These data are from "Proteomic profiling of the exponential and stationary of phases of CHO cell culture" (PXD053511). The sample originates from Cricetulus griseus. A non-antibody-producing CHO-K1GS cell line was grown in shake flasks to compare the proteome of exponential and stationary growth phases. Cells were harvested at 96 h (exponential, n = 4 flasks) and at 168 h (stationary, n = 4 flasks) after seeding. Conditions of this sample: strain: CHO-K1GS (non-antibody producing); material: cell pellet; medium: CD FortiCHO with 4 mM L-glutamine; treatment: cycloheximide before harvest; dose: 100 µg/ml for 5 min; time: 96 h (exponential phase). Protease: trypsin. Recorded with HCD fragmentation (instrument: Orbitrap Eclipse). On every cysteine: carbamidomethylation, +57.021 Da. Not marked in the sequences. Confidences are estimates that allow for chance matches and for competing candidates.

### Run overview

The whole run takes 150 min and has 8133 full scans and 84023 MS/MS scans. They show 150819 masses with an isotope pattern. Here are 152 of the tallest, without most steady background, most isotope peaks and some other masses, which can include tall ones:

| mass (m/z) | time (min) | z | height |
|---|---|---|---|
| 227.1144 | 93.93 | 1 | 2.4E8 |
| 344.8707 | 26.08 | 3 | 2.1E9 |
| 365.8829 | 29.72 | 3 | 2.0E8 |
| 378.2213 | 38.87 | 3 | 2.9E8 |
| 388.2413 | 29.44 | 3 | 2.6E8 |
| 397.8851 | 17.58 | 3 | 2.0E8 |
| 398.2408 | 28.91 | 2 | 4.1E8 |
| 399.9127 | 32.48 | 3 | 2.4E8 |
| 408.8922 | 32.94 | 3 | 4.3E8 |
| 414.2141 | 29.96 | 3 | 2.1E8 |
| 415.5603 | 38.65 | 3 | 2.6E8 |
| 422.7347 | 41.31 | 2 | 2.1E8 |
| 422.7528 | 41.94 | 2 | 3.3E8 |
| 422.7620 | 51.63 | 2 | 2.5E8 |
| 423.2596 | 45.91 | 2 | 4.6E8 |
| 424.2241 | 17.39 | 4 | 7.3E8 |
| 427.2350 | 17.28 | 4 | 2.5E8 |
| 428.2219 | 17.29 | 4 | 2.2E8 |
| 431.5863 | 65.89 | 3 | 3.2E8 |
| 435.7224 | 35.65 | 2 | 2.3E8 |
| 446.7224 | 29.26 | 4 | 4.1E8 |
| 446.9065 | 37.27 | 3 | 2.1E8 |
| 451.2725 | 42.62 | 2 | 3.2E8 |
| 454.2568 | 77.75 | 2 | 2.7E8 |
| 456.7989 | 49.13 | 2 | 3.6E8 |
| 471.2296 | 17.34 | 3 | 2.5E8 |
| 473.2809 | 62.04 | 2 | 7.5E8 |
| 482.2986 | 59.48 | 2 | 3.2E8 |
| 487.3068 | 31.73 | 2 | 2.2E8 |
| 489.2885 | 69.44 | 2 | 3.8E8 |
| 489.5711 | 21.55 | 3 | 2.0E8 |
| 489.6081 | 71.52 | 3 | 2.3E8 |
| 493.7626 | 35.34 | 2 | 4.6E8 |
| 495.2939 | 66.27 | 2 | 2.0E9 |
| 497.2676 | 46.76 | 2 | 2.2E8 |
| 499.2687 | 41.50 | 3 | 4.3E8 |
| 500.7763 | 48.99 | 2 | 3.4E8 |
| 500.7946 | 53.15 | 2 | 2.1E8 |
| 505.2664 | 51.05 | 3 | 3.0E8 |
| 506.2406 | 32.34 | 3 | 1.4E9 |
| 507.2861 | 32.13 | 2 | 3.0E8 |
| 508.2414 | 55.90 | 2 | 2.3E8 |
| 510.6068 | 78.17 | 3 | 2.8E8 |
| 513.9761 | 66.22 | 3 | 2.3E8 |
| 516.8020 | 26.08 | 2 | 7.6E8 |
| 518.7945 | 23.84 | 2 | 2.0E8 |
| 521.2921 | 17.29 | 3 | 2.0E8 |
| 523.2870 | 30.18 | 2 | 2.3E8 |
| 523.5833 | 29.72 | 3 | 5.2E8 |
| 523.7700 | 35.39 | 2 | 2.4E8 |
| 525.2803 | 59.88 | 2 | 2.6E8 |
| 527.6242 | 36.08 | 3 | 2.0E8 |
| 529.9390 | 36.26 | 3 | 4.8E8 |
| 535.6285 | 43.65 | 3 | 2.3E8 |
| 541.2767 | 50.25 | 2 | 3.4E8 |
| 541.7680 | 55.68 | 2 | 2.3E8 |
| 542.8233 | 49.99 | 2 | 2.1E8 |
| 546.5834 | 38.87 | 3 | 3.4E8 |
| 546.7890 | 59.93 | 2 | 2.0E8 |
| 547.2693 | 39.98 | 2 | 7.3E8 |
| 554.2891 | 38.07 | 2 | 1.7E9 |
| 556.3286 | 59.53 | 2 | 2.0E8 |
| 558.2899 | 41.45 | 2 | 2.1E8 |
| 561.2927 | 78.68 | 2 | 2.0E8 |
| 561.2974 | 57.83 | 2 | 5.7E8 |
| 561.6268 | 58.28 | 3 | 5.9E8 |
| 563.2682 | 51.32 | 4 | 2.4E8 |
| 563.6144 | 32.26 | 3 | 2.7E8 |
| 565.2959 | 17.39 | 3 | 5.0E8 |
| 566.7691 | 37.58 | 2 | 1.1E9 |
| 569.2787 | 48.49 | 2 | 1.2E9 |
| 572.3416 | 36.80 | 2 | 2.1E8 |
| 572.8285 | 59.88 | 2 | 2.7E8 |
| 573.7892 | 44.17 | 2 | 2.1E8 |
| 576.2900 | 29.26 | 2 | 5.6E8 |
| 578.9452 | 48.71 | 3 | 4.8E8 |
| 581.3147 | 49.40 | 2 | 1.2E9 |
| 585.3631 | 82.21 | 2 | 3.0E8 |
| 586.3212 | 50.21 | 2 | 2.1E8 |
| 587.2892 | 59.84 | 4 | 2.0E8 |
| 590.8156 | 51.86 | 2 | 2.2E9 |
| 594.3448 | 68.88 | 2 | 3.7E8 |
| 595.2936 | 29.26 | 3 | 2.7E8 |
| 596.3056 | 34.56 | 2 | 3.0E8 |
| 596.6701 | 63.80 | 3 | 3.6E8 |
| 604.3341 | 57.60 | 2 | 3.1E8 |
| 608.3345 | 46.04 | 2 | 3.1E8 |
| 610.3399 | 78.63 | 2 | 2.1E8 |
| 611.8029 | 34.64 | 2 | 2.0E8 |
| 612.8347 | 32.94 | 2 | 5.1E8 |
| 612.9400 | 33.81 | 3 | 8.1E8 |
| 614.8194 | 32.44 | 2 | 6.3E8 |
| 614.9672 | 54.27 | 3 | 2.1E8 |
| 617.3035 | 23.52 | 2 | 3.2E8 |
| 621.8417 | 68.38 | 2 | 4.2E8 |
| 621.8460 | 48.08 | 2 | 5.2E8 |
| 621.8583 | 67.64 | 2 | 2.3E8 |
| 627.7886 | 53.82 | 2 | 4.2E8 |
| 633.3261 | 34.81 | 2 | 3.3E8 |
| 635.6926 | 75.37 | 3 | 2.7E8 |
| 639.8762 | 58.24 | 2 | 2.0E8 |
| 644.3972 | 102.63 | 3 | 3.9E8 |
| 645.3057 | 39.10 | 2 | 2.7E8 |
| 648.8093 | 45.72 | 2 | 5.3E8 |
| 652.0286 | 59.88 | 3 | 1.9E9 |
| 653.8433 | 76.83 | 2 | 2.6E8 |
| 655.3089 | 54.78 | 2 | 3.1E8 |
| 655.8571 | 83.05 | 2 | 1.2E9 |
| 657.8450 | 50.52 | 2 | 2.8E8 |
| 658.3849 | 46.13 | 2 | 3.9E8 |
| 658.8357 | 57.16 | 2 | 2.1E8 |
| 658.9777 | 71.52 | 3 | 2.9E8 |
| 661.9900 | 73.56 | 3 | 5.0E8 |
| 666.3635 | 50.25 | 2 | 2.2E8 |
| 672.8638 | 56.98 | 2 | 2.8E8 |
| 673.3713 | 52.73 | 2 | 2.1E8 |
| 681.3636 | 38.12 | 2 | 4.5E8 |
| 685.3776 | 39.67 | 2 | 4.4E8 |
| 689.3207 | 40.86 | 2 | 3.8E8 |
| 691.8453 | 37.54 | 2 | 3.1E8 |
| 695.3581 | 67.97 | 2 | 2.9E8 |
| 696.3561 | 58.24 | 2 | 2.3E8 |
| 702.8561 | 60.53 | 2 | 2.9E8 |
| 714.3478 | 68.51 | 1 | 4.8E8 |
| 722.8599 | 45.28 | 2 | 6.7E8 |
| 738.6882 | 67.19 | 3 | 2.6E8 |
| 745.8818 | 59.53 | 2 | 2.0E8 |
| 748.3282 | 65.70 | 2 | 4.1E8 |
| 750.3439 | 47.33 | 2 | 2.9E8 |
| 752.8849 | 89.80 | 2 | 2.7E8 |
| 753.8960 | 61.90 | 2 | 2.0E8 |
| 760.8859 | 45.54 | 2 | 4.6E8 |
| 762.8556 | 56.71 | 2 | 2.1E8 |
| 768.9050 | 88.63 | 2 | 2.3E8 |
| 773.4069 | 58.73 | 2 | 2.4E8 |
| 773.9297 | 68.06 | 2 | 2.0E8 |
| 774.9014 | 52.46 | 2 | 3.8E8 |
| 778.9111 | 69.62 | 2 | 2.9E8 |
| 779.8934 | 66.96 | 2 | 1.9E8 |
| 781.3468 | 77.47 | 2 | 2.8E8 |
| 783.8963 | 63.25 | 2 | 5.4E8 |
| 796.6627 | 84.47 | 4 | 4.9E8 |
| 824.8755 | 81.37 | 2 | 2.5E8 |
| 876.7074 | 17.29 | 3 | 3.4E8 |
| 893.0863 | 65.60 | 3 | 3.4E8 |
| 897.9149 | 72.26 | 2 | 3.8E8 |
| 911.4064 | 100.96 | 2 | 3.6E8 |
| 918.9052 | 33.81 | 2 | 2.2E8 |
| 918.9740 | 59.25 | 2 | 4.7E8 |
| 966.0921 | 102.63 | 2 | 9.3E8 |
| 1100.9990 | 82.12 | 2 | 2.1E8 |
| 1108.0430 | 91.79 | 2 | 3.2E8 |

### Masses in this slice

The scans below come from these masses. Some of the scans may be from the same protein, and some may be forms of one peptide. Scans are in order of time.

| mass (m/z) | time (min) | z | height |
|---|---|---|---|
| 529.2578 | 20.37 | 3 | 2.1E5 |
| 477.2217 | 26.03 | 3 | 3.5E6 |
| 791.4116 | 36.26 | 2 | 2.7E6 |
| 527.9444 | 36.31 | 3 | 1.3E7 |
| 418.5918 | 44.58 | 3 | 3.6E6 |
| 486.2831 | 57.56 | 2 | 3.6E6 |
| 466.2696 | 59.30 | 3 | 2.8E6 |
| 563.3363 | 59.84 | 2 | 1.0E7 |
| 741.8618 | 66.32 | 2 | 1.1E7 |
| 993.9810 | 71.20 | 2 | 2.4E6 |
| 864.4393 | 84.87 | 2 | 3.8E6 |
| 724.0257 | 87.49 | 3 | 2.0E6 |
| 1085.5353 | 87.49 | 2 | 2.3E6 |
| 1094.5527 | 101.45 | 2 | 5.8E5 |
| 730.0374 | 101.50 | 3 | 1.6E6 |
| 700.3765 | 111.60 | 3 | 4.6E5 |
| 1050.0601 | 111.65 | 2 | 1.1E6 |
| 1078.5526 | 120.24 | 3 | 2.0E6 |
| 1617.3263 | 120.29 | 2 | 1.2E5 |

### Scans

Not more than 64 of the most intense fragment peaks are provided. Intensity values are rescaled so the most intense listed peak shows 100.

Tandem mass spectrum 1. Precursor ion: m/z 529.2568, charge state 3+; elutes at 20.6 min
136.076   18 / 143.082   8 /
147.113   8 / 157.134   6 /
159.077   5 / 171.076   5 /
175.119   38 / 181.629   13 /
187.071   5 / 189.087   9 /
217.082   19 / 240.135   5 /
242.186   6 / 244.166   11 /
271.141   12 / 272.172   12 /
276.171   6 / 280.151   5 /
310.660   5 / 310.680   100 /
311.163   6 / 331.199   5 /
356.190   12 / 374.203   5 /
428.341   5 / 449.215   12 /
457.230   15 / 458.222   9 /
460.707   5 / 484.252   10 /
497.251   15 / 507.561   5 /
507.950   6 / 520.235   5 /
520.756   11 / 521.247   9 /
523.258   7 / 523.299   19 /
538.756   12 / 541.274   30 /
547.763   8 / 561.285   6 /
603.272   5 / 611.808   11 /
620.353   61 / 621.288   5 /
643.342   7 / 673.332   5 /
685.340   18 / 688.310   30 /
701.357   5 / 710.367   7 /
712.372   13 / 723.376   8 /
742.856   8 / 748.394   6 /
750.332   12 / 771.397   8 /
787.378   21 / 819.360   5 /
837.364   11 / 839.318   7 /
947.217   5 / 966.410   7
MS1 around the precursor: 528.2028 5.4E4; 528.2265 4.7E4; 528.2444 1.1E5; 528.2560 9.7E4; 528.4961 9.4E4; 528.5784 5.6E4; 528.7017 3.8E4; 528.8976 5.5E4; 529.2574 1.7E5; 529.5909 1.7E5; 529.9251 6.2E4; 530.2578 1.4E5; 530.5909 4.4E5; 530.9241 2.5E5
Best candidate: TDFKEESEPGYKR, almost certain
From: Glutamine--tRNA ligase (H671_4g13282, A0A061I7C5)
Annotated peaks: Y immonium 136.076 | y1 175.119 | a2 189.087 | b2 217.082 | internal-FK 276.171 | y5 2+ 310.680 | y11 3+ 457.230 | precursor-H2O 3+ 523.258 | y4 523.299 | y9-H2O 2+ 538.756 | y9 2+ 547.763 | b5-H2O 603.272 | y10 2+ 611.808 | y5 620.353 | b5 621.288 | y11 2+ 685.340 | y12 2+ 742.856 | b6 750.332 | b7-H2O 819.360 | b7 837.364 | b8 966.410

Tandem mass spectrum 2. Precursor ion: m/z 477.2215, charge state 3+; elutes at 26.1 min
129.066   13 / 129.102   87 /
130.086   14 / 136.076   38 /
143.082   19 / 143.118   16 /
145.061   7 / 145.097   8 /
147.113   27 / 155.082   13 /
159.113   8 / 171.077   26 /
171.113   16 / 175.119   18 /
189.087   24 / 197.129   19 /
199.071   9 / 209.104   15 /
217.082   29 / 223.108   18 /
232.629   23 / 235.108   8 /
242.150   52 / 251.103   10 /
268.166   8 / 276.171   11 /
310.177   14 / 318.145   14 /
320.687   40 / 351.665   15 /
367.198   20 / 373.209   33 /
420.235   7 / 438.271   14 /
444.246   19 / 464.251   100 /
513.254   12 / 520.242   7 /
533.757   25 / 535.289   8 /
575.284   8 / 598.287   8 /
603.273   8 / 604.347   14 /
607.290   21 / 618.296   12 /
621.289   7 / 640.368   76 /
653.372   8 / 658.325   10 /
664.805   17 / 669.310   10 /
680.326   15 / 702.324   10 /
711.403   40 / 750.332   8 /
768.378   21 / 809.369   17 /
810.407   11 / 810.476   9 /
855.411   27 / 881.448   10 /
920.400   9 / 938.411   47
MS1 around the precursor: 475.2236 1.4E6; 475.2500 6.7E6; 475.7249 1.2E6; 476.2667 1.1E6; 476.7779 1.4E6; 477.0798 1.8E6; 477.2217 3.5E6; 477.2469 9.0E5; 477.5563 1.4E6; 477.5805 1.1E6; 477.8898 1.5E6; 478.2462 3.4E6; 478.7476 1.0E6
Relative to scan 1, this peptide measures about 156.11 Da lighter. The peaks in common include that scan's b2, b5 and b6. Moved by the same mass, divided by the ion's charge: scan 1's y4 to 367.198 (y3 here), y5 to 464.251 (y4 here), y5 2+ to 232.629 (y4 2+ here), y10 2+ to 533.757 (y9 2+ here), y11 2+ to 607.290 (y10 2+ here).
Best candidate: TDFKEESEPGYK, almost certain
From: Glutamine--tRNA ligase (H671_4g13282, A0A061I7C5)
Annotated peaks: y1-H2O 129.102 | y1-NH3 130.086 | Y immonium 136.076 | y1 147.113 | a2 189.087 | b2-H2O 199.071 | b2 217.082 | y4 2+ 232.629 | y2 310.177 | internal-PGY 318.145 | y3 367.198 | y4 464.251 | internal-DFKE 520.242 | y9 2+ 533.757 | y5-H2O 575.284 | y10-H2O 2+ 598.287 | b5-H2O 603.273 | y10 2+ 607.290 | b5 621.289 | y11 2+ 664.805 | y6 680.326 | b6 750.332 | y7 809.369 | y8-H2O 920.400 | y8 938.411

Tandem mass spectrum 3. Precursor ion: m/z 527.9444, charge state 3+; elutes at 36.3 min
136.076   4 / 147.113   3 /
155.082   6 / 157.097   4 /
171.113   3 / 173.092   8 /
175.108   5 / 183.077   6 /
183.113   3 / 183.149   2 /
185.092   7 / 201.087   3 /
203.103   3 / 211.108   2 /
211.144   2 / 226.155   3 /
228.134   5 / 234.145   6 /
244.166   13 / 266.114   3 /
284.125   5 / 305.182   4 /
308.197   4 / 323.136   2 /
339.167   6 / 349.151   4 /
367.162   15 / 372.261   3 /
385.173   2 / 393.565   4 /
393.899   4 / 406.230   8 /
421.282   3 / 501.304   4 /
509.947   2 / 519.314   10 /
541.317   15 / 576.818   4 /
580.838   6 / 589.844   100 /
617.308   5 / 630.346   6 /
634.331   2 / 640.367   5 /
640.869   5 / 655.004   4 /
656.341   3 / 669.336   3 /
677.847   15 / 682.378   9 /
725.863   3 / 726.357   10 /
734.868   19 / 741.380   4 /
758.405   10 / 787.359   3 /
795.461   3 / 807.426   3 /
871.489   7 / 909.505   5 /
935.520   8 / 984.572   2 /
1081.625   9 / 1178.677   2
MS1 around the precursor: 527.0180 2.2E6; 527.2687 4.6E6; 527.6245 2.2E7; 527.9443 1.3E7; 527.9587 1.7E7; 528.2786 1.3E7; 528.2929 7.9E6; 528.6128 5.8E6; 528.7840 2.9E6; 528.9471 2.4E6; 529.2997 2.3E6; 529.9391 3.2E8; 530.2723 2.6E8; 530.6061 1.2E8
Best candidate: INSDDKNLYLTASK, almost certain
From: Ras-related protein Rab-34 (Rab34, A0A9J7K0Q7)
Annotated peaks: Y immonium 136.076 | y1 147.113 | b2-NH3 211.108 | b2 228.134 | y2 234.145 | y3 305.182 | y4 406.230 | y5-H2O 501.304 | y5 519.314 | y10 2+ 576.818 | y11 2+ 634.331 | y12-NH3 2+ 669.336 | y12 2+ 677.847 | y6 682.378 | y13-H2O 2+ 725.863 | y13-NH3 2+ 726.357 | y13 2+ 734.868 | b7 787.359 | y7 795.461 | y8 909.505
Probable co-eluting peptide: EATTPPIIQEEKPK (3+), giving b2 201.087 | y2 244.166 | y3 372.261 | y5 630.346 | y6 758.405 | y7 871.489 | y8 984.572 | y9 1081.625 | y10 1178.677

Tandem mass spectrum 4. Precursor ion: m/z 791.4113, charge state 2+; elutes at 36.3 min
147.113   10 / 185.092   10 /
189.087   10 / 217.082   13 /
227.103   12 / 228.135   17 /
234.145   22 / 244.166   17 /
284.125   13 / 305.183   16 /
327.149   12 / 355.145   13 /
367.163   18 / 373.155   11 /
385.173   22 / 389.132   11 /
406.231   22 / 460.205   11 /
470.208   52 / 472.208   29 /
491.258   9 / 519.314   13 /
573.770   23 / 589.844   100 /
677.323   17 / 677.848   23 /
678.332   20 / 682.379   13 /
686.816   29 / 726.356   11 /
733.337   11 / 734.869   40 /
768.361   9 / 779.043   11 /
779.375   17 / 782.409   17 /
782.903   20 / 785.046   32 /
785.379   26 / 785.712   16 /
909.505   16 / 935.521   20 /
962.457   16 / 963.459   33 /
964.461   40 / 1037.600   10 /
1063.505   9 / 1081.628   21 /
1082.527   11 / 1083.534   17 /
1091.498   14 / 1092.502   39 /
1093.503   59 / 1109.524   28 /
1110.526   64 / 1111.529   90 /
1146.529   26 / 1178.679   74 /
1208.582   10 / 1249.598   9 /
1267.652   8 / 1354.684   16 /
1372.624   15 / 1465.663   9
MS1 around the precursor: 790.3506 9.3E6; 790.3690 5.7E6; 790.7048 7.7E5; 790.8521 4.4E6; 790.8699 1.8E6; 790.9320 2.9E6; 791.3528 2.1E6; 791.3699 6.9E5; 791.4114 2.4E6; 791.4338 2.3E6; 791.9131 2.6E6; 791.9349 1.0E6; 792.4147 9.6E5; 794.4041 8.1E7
The same neutral mass as scan 3, at another charge and at about the same time. Shared peaks include that scan's y2, y3, y4, y5, y6, y8, y12 2+ and y13 2+.
Best candidate: INSDDKNLYLTASK, almost certain
From: Ras-related protein Rab-34 (Rab34, A0A9J7K0Q7)
Annotated peaks: y1 147.113 | b2 228.135 | y2 234.145 | y3 305.183 | y4 406.231 | y5 519.314 | y12 2+ 677.848 | y6 682.379 | y13-NH3 2+ 726.356 | y13 2+ 734.869 | precursor-H2O 2+ 782.409 | precursor-NH3 2+ 782.903 | y8 909.505 | y9 1037.600 | b9 1063.505 | y11 1267.652 | y12 1354.684
Probable co-eluting peptide: SEDGVEGDLGETQSR (2+), giving b2 217.082 | b4 389.132 | y4 491.258 | y6 677.323 | y9 962.457 | y10 1091.498

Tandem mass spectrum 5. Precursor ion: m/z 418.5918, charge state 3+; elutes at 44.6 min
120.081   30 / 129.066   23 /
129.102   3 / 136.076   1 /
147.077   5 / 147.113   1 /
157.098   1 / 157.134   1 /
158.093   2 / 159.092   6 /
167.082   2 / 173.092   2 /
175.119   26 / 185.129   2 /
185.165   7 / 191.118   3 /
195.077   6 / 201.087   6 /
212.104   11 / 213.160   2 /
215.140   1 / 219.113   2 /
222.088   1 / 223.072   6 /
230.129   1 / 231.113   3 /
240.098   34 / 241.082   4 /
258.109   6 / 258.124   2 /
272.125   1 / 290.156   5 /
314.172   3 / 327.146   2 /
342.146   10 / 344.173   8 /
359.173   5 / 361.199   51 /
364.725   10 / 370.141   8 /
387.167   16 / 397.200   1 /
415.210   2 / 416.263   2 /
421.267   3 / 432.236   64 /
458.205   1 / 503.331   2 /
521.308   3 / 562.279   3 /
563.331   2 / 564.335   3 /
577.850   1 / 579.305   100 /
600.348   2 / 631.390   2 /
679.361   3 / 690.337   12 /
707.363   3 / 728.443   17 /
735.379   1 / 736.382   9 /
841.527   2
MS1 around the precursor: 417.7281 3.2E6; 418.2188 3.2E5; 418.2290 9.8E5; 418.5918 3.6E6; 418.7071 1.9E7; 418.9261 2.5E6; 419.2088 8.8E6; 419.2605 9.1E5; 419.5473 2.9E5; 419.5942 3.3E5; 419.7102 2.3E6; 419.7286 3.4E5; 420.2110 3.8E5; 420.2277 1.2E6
Best candidate: VLAELPQSLRK, highly likely
From: Ras-related protein Rab-34 (Rab34, A0A9J7K0Q7)
Annotated peaks: y1-H2O 129.102 | y1 147.113 | a2 185.165 | b2 213.160 | y6 2+ 364.725 | y7 2+ 421.267 | y4 503.331 | y9 2+ 521.308 | y10 2+ 577.850 | y5 631.390 | y6 728.443 | y7 841.527
Probable co-eluting peptide: VGDFGLAR (2+), giving b2 157.098 | y1 175.119 | b3 272.125 | y4 416.263 | y5 563.331 | y7 735.379

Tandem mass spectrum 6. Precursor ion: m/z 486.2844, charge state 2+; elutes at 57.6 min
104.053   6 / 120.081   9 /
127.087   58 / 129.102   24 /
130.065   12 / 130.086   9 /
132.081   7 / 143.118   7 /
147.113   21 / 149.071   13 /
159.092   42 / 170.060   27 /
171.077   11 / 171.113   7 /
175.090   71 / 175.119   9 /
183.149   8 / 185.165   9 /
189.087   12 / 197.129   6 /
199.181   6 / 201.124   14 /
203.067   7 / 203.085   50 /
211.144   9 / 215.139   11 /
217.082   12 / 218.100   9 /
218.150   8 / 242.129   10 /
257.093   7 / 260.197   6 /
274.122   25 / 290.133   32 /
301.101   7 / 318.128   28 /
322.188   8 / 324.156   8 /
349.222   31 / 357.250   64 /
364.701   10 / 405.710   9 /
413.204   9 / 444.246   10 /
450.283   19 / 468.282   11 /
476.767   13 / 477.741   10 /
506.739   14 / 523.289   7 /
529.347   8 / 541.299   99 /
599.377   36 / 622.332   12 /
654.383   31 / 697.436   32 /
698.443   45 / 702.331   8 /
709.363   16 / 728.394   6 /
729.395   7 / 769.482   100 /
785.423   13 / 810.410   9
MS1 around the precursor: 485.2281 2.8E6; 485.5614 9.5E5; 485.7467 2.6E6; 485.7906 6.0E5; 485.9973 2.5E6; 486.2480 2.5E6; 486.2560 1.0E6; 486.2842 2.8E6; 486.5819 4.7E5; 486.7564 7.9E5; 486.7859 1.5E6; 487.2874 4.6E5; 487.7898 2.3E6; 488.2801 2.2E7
Best candidate: AMAVLEPLK, almost certain
From: Glutamine--tRNA ligase (H671_4g13282, A0A061I7C5)
Annotated peaks: M immonium 104.053 | y1-H2O 129.102 | y1-NH3 130.086 | y1 147.113 | a2 175.090 | b2 203.085 | y2 260.197 | b3 274.122 | y3 357.250 | y4-H2O 468.282 | y5 599.377 | y6 698.443 | y7 769.482
Probable co-eluting peptide: TDLEKDIISDTSGDFRK (4+), giving b2 217.082 | y3 450.283 | y5 622.332 | b6 702.331 | y6 709.363 | y7 810.410

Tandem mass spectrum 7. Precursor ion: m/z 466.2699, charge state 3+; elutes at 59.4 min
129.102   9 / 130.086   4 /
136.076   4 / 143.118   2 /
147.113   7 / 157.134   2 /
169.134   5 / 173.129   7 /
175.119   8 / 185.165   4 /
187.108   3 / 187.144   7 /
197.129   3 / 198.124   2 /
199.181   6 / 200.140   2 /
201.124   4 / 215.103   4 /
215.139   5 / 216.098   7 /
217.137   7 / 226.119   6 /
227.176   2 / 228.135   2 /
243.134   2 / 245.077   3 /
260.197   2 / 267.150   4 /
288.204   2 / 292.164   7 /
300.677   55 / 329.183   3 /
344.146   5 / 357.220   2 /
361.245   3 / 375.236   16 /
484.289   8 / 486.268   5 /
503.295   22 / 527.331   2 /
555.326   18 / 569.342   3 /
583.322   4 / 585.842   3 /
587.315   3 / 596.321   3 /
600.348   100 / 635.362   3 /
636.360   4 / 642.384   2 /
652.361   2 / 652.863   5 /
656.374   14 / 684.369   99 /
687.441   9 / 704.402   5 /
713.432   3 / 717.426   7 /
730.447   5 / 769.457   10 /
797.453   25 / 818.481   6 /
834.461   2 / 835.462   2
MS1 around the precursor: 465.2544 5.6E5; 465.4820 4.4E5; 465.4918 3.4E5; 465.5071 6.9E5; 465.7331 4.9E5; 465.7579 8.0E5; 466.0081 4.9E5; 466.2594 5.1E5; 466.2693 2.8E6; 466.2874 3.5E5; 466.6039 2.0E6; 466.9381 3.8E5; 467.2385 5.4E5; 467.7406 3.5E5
Best candidate: DRVLAELPQSLR, almost certain
From: Ras-related protein Rab-34 (Rab34, A0A9J7K0Q7)
Annotated peaks: internal-SL-CO 173.129 | y1 175.119 | internal-PQ-CO 198.124 | internal-SL 201.124 | internal-EL-CO 215.139 | internal-QS 216.098 | internal-PQ 226.119 | internal-EL 243.134 | y2 288.204 | y5-NH3 2+ 292.164 | y5 2+ 300.677 | internal-QSL 329.183 | y6 2+ 357.220 | y3 375.236 | b4 484.289 | y4-NH3 486.268 | y4 503.295 | a5 527.331 | b5 555.326 | y5-NH3 583.322 | y5 600.348 | a6 656.374 | b6 684.369 | y6 713.432 | a7 769.457 | b7 797.453

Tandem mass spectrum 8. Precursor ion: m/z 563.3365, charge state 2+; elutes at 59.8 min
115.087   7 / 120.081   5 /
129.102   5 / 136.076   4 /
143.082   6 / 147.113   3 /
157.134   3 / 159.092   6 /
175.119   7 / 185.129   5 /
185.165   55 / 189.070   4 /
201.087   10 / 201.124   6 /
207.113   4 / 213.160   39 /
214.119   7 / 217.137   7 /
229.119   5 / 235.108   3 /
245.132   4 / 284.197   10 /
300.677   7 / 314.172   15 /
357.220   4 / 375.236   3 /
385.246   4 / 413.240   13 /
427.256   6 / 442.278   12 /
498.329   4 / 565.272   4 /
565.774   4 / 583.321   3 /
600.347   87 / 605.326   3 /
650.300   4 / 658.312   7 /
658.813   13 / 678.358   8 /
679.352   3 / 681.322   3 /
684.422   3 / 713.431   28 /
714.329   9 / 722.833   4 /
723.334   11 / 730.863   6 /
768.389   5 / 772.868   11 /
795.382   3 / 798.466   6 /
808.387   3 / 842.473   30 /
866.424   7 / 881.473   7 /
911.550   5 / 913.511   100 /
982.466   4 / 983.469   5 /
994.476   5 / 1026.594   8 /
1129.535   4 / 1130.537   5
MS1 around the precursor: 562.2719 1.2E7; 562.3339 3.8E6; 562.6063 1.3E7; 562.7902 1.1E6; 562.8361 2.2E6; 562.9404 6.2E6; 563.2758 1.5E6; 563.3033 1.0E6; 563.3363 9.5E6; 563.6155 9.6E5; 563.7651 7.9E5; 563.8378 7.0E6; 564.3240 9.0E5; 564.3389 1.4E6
Compared with scan 5, the neutral mass is about 128.10 Da lighter. Shared peaks include scan 5's b2. Moved by the same mass, divided by the ion's charge: scan 5's y4 to 375.236 (y3 here), y6 to 600.347 (y5 here), y6 2+ to 300.677 (y5 2+ here), y7 to 713.431 (y6 here), y7 2+ to 357.220 (y6 2+ here).
Best candidate: VLAELPQSLR, almost certain
From: Ras-related protein Rab-34 (Rab34, A0A9J7K0Q7)
Annotated peaks: internal-LA-CO 157.134 | y1 175.119 | internal-LA 185.129 | a2 185.165 | internal-AE 201.087 | internal-SL 201.124 | b2 213.160 | b3 284.197 | y5 2+ 300.677 | internal-LAE 314.172 | y6 2+ 357.220 | y3 375.236 | a4 385.246 | b4 413.240 | internal-LAEL 427.256 | y5-NH3 583.321 | y5 600.347 | y6 713.431 | y7 842.473 | y8 913.511 | y9 1026.594

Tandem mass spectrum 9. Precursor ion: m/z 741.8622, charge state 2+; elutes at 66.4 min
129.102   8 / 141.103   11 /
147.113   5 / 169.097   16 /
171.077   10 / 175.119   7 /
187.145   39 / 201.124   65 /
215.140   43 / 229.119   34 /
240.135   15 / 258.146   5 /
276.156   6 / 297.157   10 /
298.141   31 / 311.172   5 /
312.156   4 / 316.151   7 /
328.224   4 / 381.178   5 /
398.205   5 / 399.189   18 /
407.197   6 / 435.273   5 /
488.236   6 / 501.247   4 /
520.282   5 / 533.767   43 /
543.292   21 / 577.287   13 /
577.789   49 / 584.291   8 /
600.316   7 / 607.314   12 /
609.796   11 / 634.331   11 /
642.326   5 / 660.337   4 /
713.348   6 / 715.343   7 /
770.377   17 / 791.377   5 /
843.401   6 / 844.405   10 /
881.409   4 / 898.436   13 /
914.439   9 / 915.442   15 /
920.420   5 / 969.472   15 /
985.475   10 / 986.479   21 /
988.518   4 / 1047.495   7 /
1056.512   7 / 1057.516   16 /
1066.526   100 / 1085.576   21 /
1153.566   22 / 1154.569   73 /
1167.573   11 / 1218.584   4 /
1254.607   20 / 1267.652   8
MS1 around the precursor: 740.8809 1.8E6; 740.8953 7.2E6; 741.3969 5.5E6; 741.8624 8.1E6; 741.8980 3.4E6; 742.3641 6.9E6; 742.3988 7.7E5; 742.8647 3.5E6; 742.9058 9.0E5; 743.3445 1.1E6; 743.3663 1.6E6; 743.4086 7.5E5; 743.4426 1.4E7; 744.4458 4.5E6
Best candidate: DLSTPAQYSLMEK, almost certain
From: Ras-related protein Rab-34 (Rab34, A0A9J7K0Q7)
Annotated peaks: y1-H2O 129.102 | internal-PA-CO 141.103 | y1 147.113 | internal-PA 169.097 | a2 201.124 | b2 229.119 | y2-H2O 258.146 | y2 276.156 | internal-PAQ 297.157 | b3-H2O 298.141 | b3 316.151 | internal-TPAQ 398.205 | b4-H2O 399.189 | y3 407.197 | y4 520.282 | y9 2+ 533.767 | y10 2+ 584.291 | y5 607.314 | internal-PAQYSL 660.337 | b7 713.348 | y6 770.377 | y7-NH3 881.409 | y7 898.436 | y8 969.472 | y9 1066.526 | y10 1167.573 | y11 1254.607
Probable co-eluting peptide: TILPAAAQDVYYR (2+), giving y1 175.119 | b2 215.140 | b3 328.224 | y3 501.247 | y4 600.316 | y5 715.343 | y6 843.401 | y7 914.439 | y8 985.475 | y9 1056.512 | y10 1153.566

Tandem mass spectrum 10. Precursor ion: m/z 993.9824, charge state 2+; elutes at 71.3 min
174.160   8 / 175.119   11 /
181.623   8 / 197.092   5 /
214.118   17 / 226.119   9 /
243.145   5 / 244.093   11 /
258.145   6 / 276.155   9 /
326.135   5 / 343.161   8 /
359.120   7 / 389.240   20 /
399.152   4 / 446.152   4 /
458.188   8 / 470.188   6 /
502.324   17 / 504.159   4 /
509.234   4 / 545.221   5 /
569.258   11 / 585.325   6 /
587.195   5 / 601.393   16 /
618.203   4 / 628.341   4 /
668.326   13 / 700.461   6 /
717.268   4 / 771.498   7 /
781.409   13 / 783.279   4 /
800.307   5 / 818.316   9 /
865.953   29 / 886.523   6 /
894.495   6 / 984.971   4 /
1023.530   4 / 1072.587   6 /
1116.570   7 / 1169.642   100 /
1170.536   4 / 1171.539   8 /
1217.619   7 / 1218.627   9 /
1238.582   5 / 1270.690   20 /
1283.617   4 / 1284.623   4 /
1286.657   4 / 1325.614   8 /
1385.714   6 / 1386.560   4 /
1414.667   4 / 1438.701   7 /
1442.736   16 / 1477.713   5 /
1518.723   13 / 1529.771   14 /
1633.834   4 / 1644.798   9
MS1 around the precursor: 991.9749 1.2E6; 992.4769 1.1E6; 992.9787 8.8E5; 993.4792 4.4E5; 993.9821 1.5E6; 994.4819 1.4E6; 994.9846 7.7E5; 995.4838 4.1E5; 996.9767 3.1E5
Best candidate: VNEDSGDTPGEDAVVILEK, almost certain
From: m7GpppX diphosphatase (Dcps, G3HFJ1)
Annotated peaks: b2-NH3 197.092 | b2 214.118 | internal-NE 244.093 | y2-H2O 258.145 | y2 276.155 | b3-NH3 326.135 | b3 343.161 | internal-NED 359.120 | y3 389.240 | internal-PGED 399.152 | internal-NEDS 446.152 | b4 458.188 | internal-PGEDA 470.188 | y4 502.324 | b5 545.221 | internal-PGEDAV 569.258 | y11 2+ 585.325 | y5 601.393 | y6 700.461 | b7 717.268 | y7 771.498 | b8-H2O 800.307 | b8 818.316 | y8 886.523 | precursor-H2O 2+ 984.971 | y10 1072.587 | y11 1169.642 | y12 1270.690 | y13 1385.714 | b14 1386.560 | y14 1442.736 | y15 1529.771 | y16 1644.798

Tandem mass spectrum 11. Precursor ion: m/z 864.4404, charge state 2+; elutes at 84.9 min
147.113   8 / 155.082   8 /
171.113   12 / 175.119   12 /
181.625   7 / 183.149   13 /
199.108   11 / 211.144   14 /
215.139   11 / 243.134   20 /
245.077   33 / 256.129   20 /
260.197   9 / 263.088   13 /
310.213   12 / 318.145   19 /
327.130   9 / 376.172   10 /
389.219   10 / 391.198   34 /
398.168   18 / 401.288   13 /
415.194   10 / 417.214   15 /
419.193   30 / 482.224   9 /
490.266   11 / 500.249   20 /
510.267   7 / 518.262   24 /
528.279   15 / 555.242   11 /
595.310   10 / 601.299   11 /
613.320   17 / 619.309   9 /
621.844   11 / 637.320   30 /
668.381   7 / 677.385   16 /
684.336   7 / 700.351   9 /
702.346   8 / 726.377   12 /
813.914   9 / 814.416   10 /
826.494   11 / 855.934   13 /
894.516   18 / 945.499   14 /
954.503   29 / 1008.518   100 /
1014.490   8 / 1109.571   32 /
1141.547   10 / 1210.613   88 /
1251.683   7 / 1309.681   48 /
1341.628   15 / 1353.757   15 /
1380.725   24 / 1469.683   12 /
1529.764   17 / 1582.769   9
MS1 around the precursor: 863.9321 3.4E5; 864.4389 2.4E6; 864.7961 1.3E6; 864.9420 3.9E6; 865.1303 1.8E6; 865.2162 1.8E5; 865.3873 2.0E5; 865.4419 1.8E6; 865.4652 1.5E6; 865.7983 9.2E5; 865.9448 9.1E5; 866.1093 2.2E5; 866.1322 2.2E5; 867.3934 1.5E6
Best candidate: TPGYVTTPYTMDLLR, almost certain
From: Glutamine--tRNA ligase (H671_4g13282, A0A061I7C5)
Annotated peaks: internal-PG 155.082 | a2 171.113 | y1 175.119 | b2 199.108 | b3 256.129 | internal-PGY 318.145 | a4 391.198 | y3 401.288 | internal-PGYV 417.214 | b4 419.193 | a5 490.266 | b5-H2O 500.249 | b5 518.262 | b6-H2O 601.299 | b6 619.309 | b7-H2O 702.346 | y14 2+ 813.914 | y8 1008.518 | y9 1109.571 | y10 1210.613 | y11 1309.681 | y13 1529.764
Probable co-eluting peptide: QSQALPLRPPPPAPVNDEPIVIED (3+), giving y2 263.088 | y3 376.172 | b4 415.194 | b5 528.279 | y7 814.416 | b8 894.516 | b13 1353.757

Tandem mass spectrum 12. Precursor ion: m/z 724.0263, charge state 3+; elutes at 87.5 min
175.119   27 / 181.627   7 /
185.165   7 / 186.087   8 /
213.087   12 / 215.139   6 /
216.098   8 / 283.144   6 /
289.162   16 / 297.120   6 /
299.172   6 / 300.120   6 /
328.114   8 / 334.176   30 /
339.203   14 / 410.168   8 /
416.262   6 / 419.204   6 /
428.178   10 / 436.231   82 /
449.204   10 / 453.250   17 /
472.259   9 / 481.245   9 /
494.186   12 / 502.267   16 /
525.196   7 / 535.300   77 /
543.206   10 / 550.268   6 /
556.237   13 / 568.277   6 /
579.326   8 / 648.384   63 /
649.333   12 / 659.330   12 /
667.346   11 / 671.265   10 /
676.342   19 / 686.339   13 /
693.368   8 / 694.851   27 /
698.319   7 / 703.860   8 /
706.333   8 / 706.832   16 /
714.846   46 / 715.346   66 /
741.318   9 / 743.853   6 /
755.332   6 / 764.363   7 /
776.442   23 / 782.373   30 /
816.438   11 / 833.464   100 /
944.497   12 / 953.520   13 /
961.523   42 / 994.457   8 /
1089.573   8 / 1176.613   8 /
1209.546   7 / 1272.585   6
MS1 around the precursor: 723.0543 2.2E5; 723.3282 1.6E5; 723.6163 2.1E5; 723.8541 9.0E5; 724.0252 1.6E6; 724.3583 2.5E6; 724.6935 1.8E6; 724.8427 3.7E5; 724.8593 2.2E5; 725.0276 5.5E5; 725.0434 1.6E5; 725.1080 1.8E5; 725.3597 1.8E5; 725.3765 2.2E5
Best candidate: LGYFSVDPDSQQGQLVFNR, almost certain
From: Glutamine--tRNA ligase (H671_4g13282, A0A061I7C5)
Annotated peaks: y1 175.119 | internal-QG 186.087 | internal-DP 213.087 | internal-SQ 216.098 | y2 289.162 | internal-GQL 299.172 | internal-PDS 300.120 | internal-DPD 328.114 | b3 334.176 | y3-NH3 419.204 | internal-PDSQ 428.178 | y3 436.231 | internal-FSVD 449.204 | a4 453.250 | b4 481.245 | y4 535.300 | b5-H2O 550.268 | internal-PDSQQ 556.237 | b5 568.277 | y5 648.384 | b6-H2O 649.333 | b6 667.346 | y12-NH3 2+ 686.339 | y12 2+ 694.851 | y13-NH3 2+ 743.853 | b7-H2O 764.363 | y6 776.442 | b7 782.373 | y7-NH3 816.438 | y7 833.464 | y8-NH3 944.497 | y8 961.523 | b9 994.457 | y9 1089.573 | y10 1176.613 | b11 1209.546

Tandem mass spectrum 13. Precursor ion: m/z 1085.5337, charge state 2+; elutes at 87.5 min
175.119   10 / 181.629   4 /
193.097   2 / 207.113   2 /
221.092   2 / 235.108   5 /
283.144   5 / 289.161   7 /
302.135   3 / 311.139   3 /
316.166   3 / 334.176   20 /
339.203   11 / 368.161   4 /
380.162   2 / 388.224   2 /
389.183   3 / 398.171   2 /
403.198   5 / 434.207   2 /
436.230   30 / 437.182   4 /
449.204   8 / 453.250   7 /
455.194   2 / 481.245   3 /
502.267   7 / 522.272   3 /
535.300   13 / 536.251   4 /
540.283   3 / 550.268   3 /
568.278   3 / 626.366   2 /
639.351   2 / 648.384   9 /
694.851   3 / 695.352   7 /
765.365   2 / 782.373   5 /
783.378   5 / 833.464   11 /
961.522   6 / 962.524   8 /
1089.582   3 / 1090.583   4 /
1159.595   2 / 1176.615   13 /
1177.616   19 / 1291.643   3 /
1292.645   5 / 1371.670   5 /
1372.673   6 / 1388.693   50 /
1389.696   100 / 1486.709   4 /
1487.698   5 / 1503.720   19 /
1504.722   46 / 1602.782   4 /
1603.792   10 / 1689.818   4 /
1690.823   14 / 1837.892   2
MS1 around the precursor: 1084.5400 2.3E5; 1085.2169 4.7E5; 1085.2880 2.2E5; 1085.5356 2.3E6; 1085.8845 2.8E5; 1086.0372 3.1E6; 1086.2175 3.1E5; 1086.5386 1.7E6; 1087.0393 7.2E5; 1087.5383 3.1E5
Same neutral mass as scan 12, in a different charge state and at about the same time. The peaks in common include scan 12's y3, y4, y5, y7, y8, y9, y10 and y12 2+.
Best candidate: LGYFSVDPDSQQGQLVFNR, almost certain
From: Glutamine--tRNA ligase (H671_4g13282, A0A061I7C5)
Annotated peaks: y1 175.119 | internal-GY-CO 193.097 | internal-FS-CO 207.113 | internal-GY 221.092 | internal-FS 235.108 | internal-YF-CO 283.144 | y2 289.161 | internal-SVD 302.135 | internal-YF 311.139 | b3-H2O 316.166 | b3 334.176 | internal-GYF 368.161 | internal-YFS-H2O 380.162 | internal-YFS 398.171 | y3 436.230 | internal-FSVD 449.204 | a4 453.250 | internal-GYFS 455.194 | b4 481.245 | y4 535.300 | a5 540.283 | b5-H2O 550.268 | b5 568.278 | y5 648.384 | y12 2+ 694.851 | b7 782.373 | y7 833.464 | y8 961.522 | y9 1089.582 | y9 13C 1090.583 | y10-NH3 1159.595 | y10 1176.615 | y10 13C 1177.616 | y11 1291.643 | y11 13C 1292.645 | y12-NH3 1371.670 | y12-NH3 13C 1372.673 | y12 1388.693 | y13 1503.720 | y14 1602.782 | y15 1689.818

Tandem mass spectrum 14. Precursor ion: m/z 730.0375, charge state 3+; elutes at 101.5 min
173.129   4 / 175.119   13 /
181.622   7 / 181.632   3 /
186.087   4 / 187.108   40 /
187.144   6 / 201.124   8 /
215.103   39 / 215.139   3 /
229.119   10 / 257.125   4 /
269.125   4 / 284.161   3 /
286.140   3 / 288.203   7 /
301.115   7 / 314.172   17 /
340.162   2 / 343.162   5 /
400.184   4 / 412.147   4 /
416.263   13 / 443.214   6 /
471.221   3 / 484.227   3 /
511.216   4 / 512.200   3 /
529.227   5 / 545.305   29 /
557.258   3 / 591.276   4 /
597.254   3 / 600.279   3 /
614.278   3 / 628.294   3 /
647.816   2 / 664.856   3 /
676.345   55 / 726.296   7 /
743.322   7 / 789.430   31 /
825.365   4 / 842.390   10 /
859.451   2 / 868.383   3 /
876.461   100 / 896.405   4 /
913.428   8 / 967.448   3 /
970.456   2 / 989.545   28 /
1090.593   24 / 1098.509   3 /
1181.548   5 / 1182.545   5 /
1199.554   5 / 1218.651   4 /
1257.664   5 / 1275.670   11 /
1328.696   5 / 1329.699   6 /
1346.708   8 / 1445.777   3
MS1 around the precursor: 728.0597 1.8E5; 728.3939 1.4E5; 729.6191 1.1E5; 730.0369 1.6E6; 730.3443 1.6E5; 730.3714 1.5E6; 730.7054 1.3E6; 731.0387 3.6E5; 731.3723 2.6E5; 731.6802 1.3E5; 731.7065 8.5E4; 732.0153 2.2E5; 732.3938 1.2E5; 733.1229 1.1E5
Best candidate: DVVENGEVAGQTLSLMEQLR, almost certain
From: Glutamine--tRNA ligase (H671_4g13282, A0A061I7C5)
Annotated peaks: internal-LS-CO 173.129 | y1 175.119 | internal-GQ 186.087 | a2 187.108 | internal-TL-CO 187.144 | internal-LS 201.124 | b2 215.103 | internal-TL 215.139 | internal-VE 229.119 | internal-AGQ 257.125 | internal-GEV 286.140 | y2 288.203 | internal-ENG 301.115 | b3 314.172 | internal-VEN 343.162 | internal-VENG 400.184 | y3 416.263 | b4 443.214 | y4 545.305 | b5 557.258 | b6-NH3 597.254 | b6 614.278 | y12-H2O 2+ 664.856 | y5 676.345 | b7-NH3 726.296 | b7 743.322 | y6 789.430 | b8-NH3 825.365 | b8 842.390 | y7 876.461 | b9-NH3 896.405 | b9 913.428 | b10 970.456 | y8 989.545 | y9 1090.593 | b11 1098.509 | b12-H2O 1181.548 | b12-H2O 13C 1182.545 | b12 1199.554 | y10 1218.651 | y11-H2O 1257.664 | y11 1275.670 | y12-H2O 1328.696 | y12-H2O 13C 1329.699 | y12 1346.708 | y13 1445.777

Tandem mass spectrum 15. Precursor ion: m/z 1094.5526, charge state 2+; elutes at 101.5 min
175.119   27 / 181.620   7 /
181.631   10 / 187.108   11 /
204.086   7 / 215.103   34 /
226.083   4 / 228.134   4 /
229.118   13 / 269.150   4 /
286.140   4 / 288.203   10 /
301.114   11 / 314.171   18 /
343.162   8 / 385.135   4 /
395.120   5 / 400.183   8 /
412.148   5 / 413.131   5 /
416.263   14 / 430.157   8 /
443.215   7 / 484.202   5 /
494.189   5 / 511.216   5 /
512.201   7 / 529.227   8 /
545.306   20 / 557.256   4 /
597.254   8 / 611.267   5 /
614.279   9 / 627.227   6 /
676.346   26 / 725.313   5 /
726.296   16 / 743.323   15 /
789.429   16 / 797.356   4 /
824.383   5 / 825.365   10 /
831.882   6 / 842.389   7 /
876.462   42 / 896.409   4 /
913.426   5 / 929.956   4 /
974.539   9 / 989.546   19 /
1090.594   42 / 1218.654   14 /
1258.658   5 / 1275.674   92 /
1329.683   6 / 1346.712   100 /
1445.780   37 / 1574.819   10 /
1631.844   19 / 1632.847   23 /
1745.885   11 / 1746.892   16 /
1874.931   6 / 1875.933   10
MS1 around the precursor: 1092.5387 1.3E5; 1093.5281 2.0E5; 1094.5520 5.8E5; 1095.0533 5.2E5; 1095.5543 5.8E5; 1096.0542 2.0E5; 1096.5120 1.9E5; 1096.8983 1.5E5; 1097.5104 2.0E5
Same neutral mass as scan 14, in a different charge state and at about the same time. Recurring here: scan 14's y6, y7, y8, y9, y10, y11, y12 and y13.
Best candidate: DVVENGEVAGQTLSLMEQLR, almost certain
From: Glutamine--tRNA ligase (H671_4g13282, A0A061I7C5)
Annotated peaks: y1 175.119 | a2 187.108 | b2 215.103 | internal-VAG 228.134 | internal-VE 229.118 | internal-GEV 286.140 | y2 288.203 | internal-ENG 301.114 | b3 314.171 | internal-VEN 343.162 | internal-VENG 400.183 | y3 416.263 | internal-ENGE 430.157 | b4 443.215 | y4 545.306 | b5 557.256 | b6-NH3 597.254 | b6 614.279 | y5 676.346 | b7-H2O 725.313 | b7-NH3 726.296 | b7 743.323 | y6 789.429 | b8-H2O 824.383 | b8-NH3 825.365 | b8 842.389 | y7 876.462 | b9-NH3 896.409 | b9 913.426 | y8 989.546 | y9 1090.594 | y10 1218.654 | y11-NH3 1258.658 | y11 1275.674 | y12-NH3 1329.683 | y12 1346.712 | y13 1445.780 | y14 1574.819 | y15 1631.844 | y15 13C 1632.847 | y16 1745.885 | y16 13C 1746.892 | y17 1874.931 | y17 13C 1875.933

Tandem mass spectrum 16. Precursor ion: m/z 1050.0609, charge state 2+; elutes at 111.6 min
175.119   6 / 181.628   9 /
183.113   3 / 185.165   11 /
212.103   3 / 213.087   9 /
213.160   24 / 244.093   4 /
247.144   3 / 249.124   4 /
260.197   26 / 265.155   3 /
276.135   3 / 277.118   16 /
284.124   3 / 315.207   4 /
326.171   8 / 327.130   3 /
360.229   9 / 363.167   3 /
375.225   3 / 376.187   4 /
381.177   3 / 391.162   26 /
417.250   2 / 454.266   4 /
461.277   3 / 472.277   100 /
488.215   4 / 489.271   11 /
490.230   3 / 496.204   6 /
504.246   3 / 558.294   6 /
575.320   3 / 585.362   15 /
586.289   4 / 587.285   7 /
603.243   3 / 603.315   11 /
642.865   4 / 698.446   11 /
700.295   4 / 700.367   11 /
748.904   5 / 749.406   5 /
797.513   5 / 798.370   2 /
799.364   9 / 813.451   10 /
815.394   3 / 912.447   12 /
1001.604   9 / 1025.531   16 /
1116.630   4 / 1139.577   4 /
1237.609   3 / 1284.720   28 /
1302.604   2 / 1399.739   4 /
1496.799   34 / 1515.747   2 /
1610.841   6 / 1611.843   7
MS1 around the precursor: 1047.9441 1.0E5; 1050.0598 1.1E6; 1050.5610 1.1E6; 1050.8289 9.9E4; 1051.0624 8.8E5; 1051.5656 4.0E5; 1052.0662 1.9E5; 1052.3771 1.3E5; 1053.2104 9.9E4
Best candidate: IVFENPDPADGFVLIPDLK, almost certain
From: m7GpppX diphosphatase (Dcps, G3HFJ1)
Annotated peaks: a2 185.165 | internal-NP 212.103 | internal-PD 213.087 | b2 213.160 | internal-EN 244.093 | internal-VF 247.144 | internal-FE-CO 249.124 | y2 260.197 | internal-FE 277.118 | internal-DPA 284.124 | internal-IPD 326.171 | internal-NPD 327.130 | b3 360.229 | y3 375.225 | internal-VFE 376.187 | internal-PDPA 381.177 | internal-FEN 391.162 | internal-GFVL 417.250 | y4-H2O 454.266 | a4 461.277 | y4 472.277 | internal-FENP 488.215 | b4 489.271 | internal-VFEN 490.230 | internal-PDPAD 496.204 | a5 575.320 | y5 585.362 | b5-NH3 586.289 | internal-PADGFV 587.285 | b5 603.315 | y12 2+ 642.865 | y6 698.446 | b6 700.367 | y14 2+ 748.904 | y14 2+ 13C 749.406 | y7 797.513 | b7-NH3 798.370 | b7 815.394 | b8 912.447 | y9 1001.604 | y10 1116.630 | y12 1284.720 | b12 1302.604 | y13 1399.739 | y14 1496.799 | y15 1610.841 | y15 13C 1611.843

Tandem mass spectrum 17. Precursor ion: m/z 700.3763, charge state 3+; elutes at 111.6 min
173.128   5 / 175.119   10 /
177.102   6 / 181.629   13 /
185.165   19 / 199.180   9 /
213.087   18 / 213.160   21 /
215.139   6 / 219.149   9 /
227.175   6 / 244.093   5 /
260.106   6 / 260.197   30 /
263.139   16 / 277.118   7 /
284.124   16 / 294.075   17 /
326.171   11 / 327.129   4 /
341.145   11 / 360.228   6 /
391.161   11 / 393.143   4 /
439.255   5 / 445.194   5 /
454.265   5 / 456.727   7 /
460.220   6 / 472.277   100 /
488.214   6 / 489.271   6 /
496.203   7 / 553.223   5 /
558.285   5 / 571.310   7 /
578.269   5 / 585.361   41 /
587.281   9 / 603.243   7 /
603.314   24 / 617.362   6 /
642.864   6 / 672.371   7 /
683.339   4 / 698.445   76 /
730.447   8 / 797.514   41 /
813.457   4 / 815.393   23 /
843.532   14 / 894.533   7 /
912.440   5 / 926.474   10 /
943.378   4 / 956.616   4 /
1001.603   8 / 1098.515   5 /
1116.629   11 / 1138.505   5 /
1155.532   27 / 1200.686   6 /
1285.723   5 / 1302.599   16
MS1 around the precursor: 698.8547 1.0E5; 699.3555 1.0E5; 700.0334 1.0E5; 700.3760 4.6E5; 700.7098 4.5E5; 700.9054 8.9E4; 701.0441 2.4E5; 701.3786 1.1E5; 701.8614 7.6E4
The same neutral mass as scan 16, at another charge and at about the same time. The peaks in common include scan 16's y2, y4, y5, y6, y7, y9, y10 and y12 2+.
Best candidate: IVFENPDPADGFVLIPDLK, almost certain
From: m7GpppX diphosphatase (Dcps, G3HFJ1)
Annotated peaks: a2 185.165 | internal-LI-CO 199.180 | internal-PD 213.087 | b2 213.160 | internal-LI 227.175 | internal-EN 244.093 | y2 260.197 | internal-FE 277.118 | internal-DPA 284.124 | internal-IPD 326.171 | internal-NPD 327.129 | internal-ENP 341.145 | b3 360.228 | internal-FEN 391.161 | internal-LIPD 439.255 | y4-H2O 454.265 | y4 472.277 | internal-FENP 488.214 | b4 489.271 | internal-PDPAD 496.203 | internal-PDPADG 553.223 | y5 585.361 | internal-PADGFV 587.281 | b5 603.314 | y12 2+ 642.864 | b6-NH3 683.339 | y6 698.445 | y7 797.514 | b7 815.393 | b8 912.440 | y9 1001.603 | b10 1098.515 | y10 1116.629 | b11-NH3 1138.505 | b11 1155.532 | b12 1302.599
Probable co-eluting peptide: LSDEILIDILTR (2+), giving y1 175.119 | b4 445.194 | y5 617.362 | y6 730.447 | y7 843.532 | y8 956.616 | y10 1200.686

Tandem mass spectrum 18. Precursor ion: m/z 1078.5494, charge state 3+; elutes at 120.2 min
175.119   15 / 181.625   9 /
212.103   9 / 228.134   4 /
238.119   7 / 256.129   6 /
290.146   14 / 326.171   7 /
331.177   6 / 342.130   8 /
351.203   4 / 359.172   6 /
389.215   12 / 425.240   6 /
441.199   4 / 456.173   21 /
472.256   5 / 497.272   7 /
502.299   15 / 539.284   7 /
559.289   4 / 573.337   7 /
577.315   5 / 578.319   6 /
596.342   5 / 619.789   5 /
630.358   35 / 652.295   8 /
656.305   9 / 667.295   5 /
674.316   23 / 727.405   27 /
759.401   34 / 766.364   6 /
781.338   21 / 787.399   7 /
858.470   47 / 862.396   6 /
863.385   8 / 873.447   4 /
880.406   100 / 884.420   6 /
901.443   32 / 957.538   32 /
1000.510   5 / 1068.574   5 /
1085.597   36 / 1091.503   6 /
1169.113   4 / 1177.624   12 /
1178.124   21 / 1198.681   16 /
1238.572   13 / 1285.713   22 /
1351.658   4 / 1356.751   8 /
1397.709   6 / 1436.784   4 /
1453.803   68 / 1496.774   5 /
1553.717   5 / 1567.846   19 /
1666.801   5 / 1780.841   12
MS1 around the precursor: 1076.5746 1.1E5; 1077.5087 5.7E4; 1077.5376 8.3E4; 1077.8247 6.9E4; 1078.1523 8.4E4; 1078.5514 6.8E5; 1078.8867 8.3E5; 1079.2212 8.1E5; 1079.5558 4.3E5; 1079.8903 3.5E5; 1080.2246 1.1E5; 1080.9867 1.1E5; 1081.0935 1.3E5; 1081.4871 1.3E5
Best candidate: NPEDPVEVPGGFLSDLNPASLQVVEGALVDR, almost certain
From: Glutamine--tRNA ligase (H671_4g13282, A0A061I7C5)
Annotated peaks: y1 175.119 | b2 212.103 | internal-LN 228.134 | internal-PAS-H2O 238.119 | internal-PAS 256.129 | y2 290.146 | internal-PVE 326.171 | internal-PED 342.130 | internal-PGGF 359.172 | y3 389.215 | internal-PVEV 425.240 | internal-EDPV 441.199 | b4 456.173 | internal-PGGFL 472.256 | internal-PASLQ 497.272 | y4 502.299 | internal-PGGFLS 559.289 | y5 573.337 | internal-PASLQV 596.342 | y6 630.358 | b6 652.295 | internal-PEDPVE 667.295 | y14 2+ 727.405 | y7 759.401 | b7 781.338 | y8 858.470 | b8-H2O 862.396 | b8-NH3 863.385 | b8 880.406 | y9 957.538 | y10-NH3 1068.574 | y10 1085.597 | b11 1091.503 | y23-NH3 2+ 1169.113 | y23 2+ 1177.624 | y23 2+ 13C 1178.124 | y11 1198.681 | b12 1238.572 | y12 1285.713 | b13 1351.658 | y13 1356.751 | y14-NH3 1436.784 | y14 1453.803 | b15 1553.717 | y15 1567.846 | b16 1666.801 | b17 1780.841

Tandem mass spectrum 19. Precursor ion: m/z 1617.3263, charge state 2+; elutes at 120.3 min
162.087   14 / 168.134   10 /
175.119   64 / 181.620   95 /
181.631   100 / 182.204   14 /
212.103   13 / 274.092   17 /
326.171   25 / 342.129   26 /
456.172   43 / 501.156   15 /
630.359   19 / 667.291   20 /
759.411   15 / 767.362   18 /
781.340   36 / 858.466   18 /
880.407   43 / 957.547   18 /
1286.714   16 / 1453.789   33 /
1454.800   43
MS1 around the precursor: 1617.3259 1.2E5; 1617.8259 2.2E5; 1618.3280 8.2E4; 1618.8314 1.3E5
Same neutral mass as scan 18, in a different charge state and at about the same time. Shared peaks include that scan's b7, b8, y1, y6, y7, y8, y9 and y14.
Best candidate: NPEDPVEVPGGFLSDLNPASLQVVEGALVDR, highly likely
From: Glutamine--tRNA ligase (H671_4g13282, A0A061I7C5)
Annotated peaks: y1 175.119 | b2 212.103 | internal-PVE 326.171 | internal-PED 342.129 | b4 456.172 | y6 630.359 | internal-PEDPVE 667.291 | y7 759.411 | b7 781.340 | y8 858.466 | b8 880.407 | y9 957.547 | y14 1453.789 | y14 13C 1454.800

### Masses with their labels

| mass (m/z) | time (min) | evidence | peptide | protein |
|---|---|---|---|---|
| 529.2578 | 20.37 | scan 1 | TDFKEESEPGYKR | Glutamine--tRNA ligase (A0A061I7C5) |
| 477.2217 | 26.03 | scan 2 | TDFKEESEPGYK | Glutamine--tRNA ligase (A0A061I7C5) |
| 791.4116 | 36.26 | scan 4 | INSDDKNLYLTASK | Rab34 |
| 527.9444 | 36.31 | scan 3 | INSDDKNLYLTASK | Rab34 |
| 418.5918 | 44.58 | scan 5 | VLAELPQSLRK | Rab34 |
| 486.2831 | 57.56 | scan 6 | AMAVLEPLK | Glutamine--tRNA ligase (A0A061I7C5) |
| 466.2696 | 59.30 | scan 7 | DRVLAELPQSLR | Rab34 |
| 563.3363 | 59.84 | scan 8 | VLAELPQSLR | Rab34 |
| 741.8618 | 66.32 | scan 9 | DLSTPAQYSLMEK | Rab34 |
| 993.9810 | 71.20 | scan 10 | VNEDSGDTPGEDAVVILEK | Dcps |
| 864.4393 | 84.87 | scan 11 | TPGYVTTPYTMDLLR | Glutamine--tRNA ligase (A0A061I7C5) |
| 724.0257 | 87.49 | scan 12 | LGYFSVDPDSQQGQLVFNR | Glutamine--tRNA ligase (A0A061I7C5) |
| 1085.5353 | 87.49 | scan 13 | LGYFSVDPDSQQGQLVFNR | Glutamine--tRNA ligase (A0A061I7C5) |
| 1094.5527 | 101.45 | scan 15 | DVVENGEVAGQTLSLMEQLR | Glutamine--tRNA ligase (A0A061I7C5) |
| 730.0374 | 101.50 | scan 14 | DVVENGEVAGQTLSLMEQLR | Glutamine--tRNA ligase (A0A061I7C5) |
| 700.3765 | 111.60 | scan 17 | IVFENPDPADGFVLIPDLK | Dcps |
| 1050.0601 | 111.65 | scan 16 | IVFENPDPADGFVLIPDLK | Dcps |
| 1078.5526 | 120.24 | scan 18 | NPEDPVEVPGGFLSDLNPASLQVVEGALVDR | Glutamine--tRNA ligase (A0A061I7C5) |
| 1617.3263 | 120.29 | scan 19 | NPEDPVEVPGGFLSDLNPASLQVVEGALVDR | Glutamine--tRNA ligase (A0A061I7C5) |

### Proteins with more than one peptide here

- Scans 1, 2, 6, 11, 12, 13, 14, 15, 18 and 19: 7 peptides of Glutamine--tRNA ligase (H671_4g13282, A0A061I7C5). These scans cover residues 225-244, 259-273, 601-609, 650-662, 733-763 and 779-797 of its 808 residues.
- Scans 3, 4, 5, 7, 8 and 9: 5 peptides of Ras-related protein Rab-34 (Rab34, A0A9J7K0Q7). These scans cover residues 10-22, 170-182 and 240-253 of its 260 residues.
- Scans 10, 16 and 17: 2 peptides of m7GpppX diphosphatase (Dcps, G3HFJ1). These scans cover residues 67-85 and 188-206 of its 339 residues.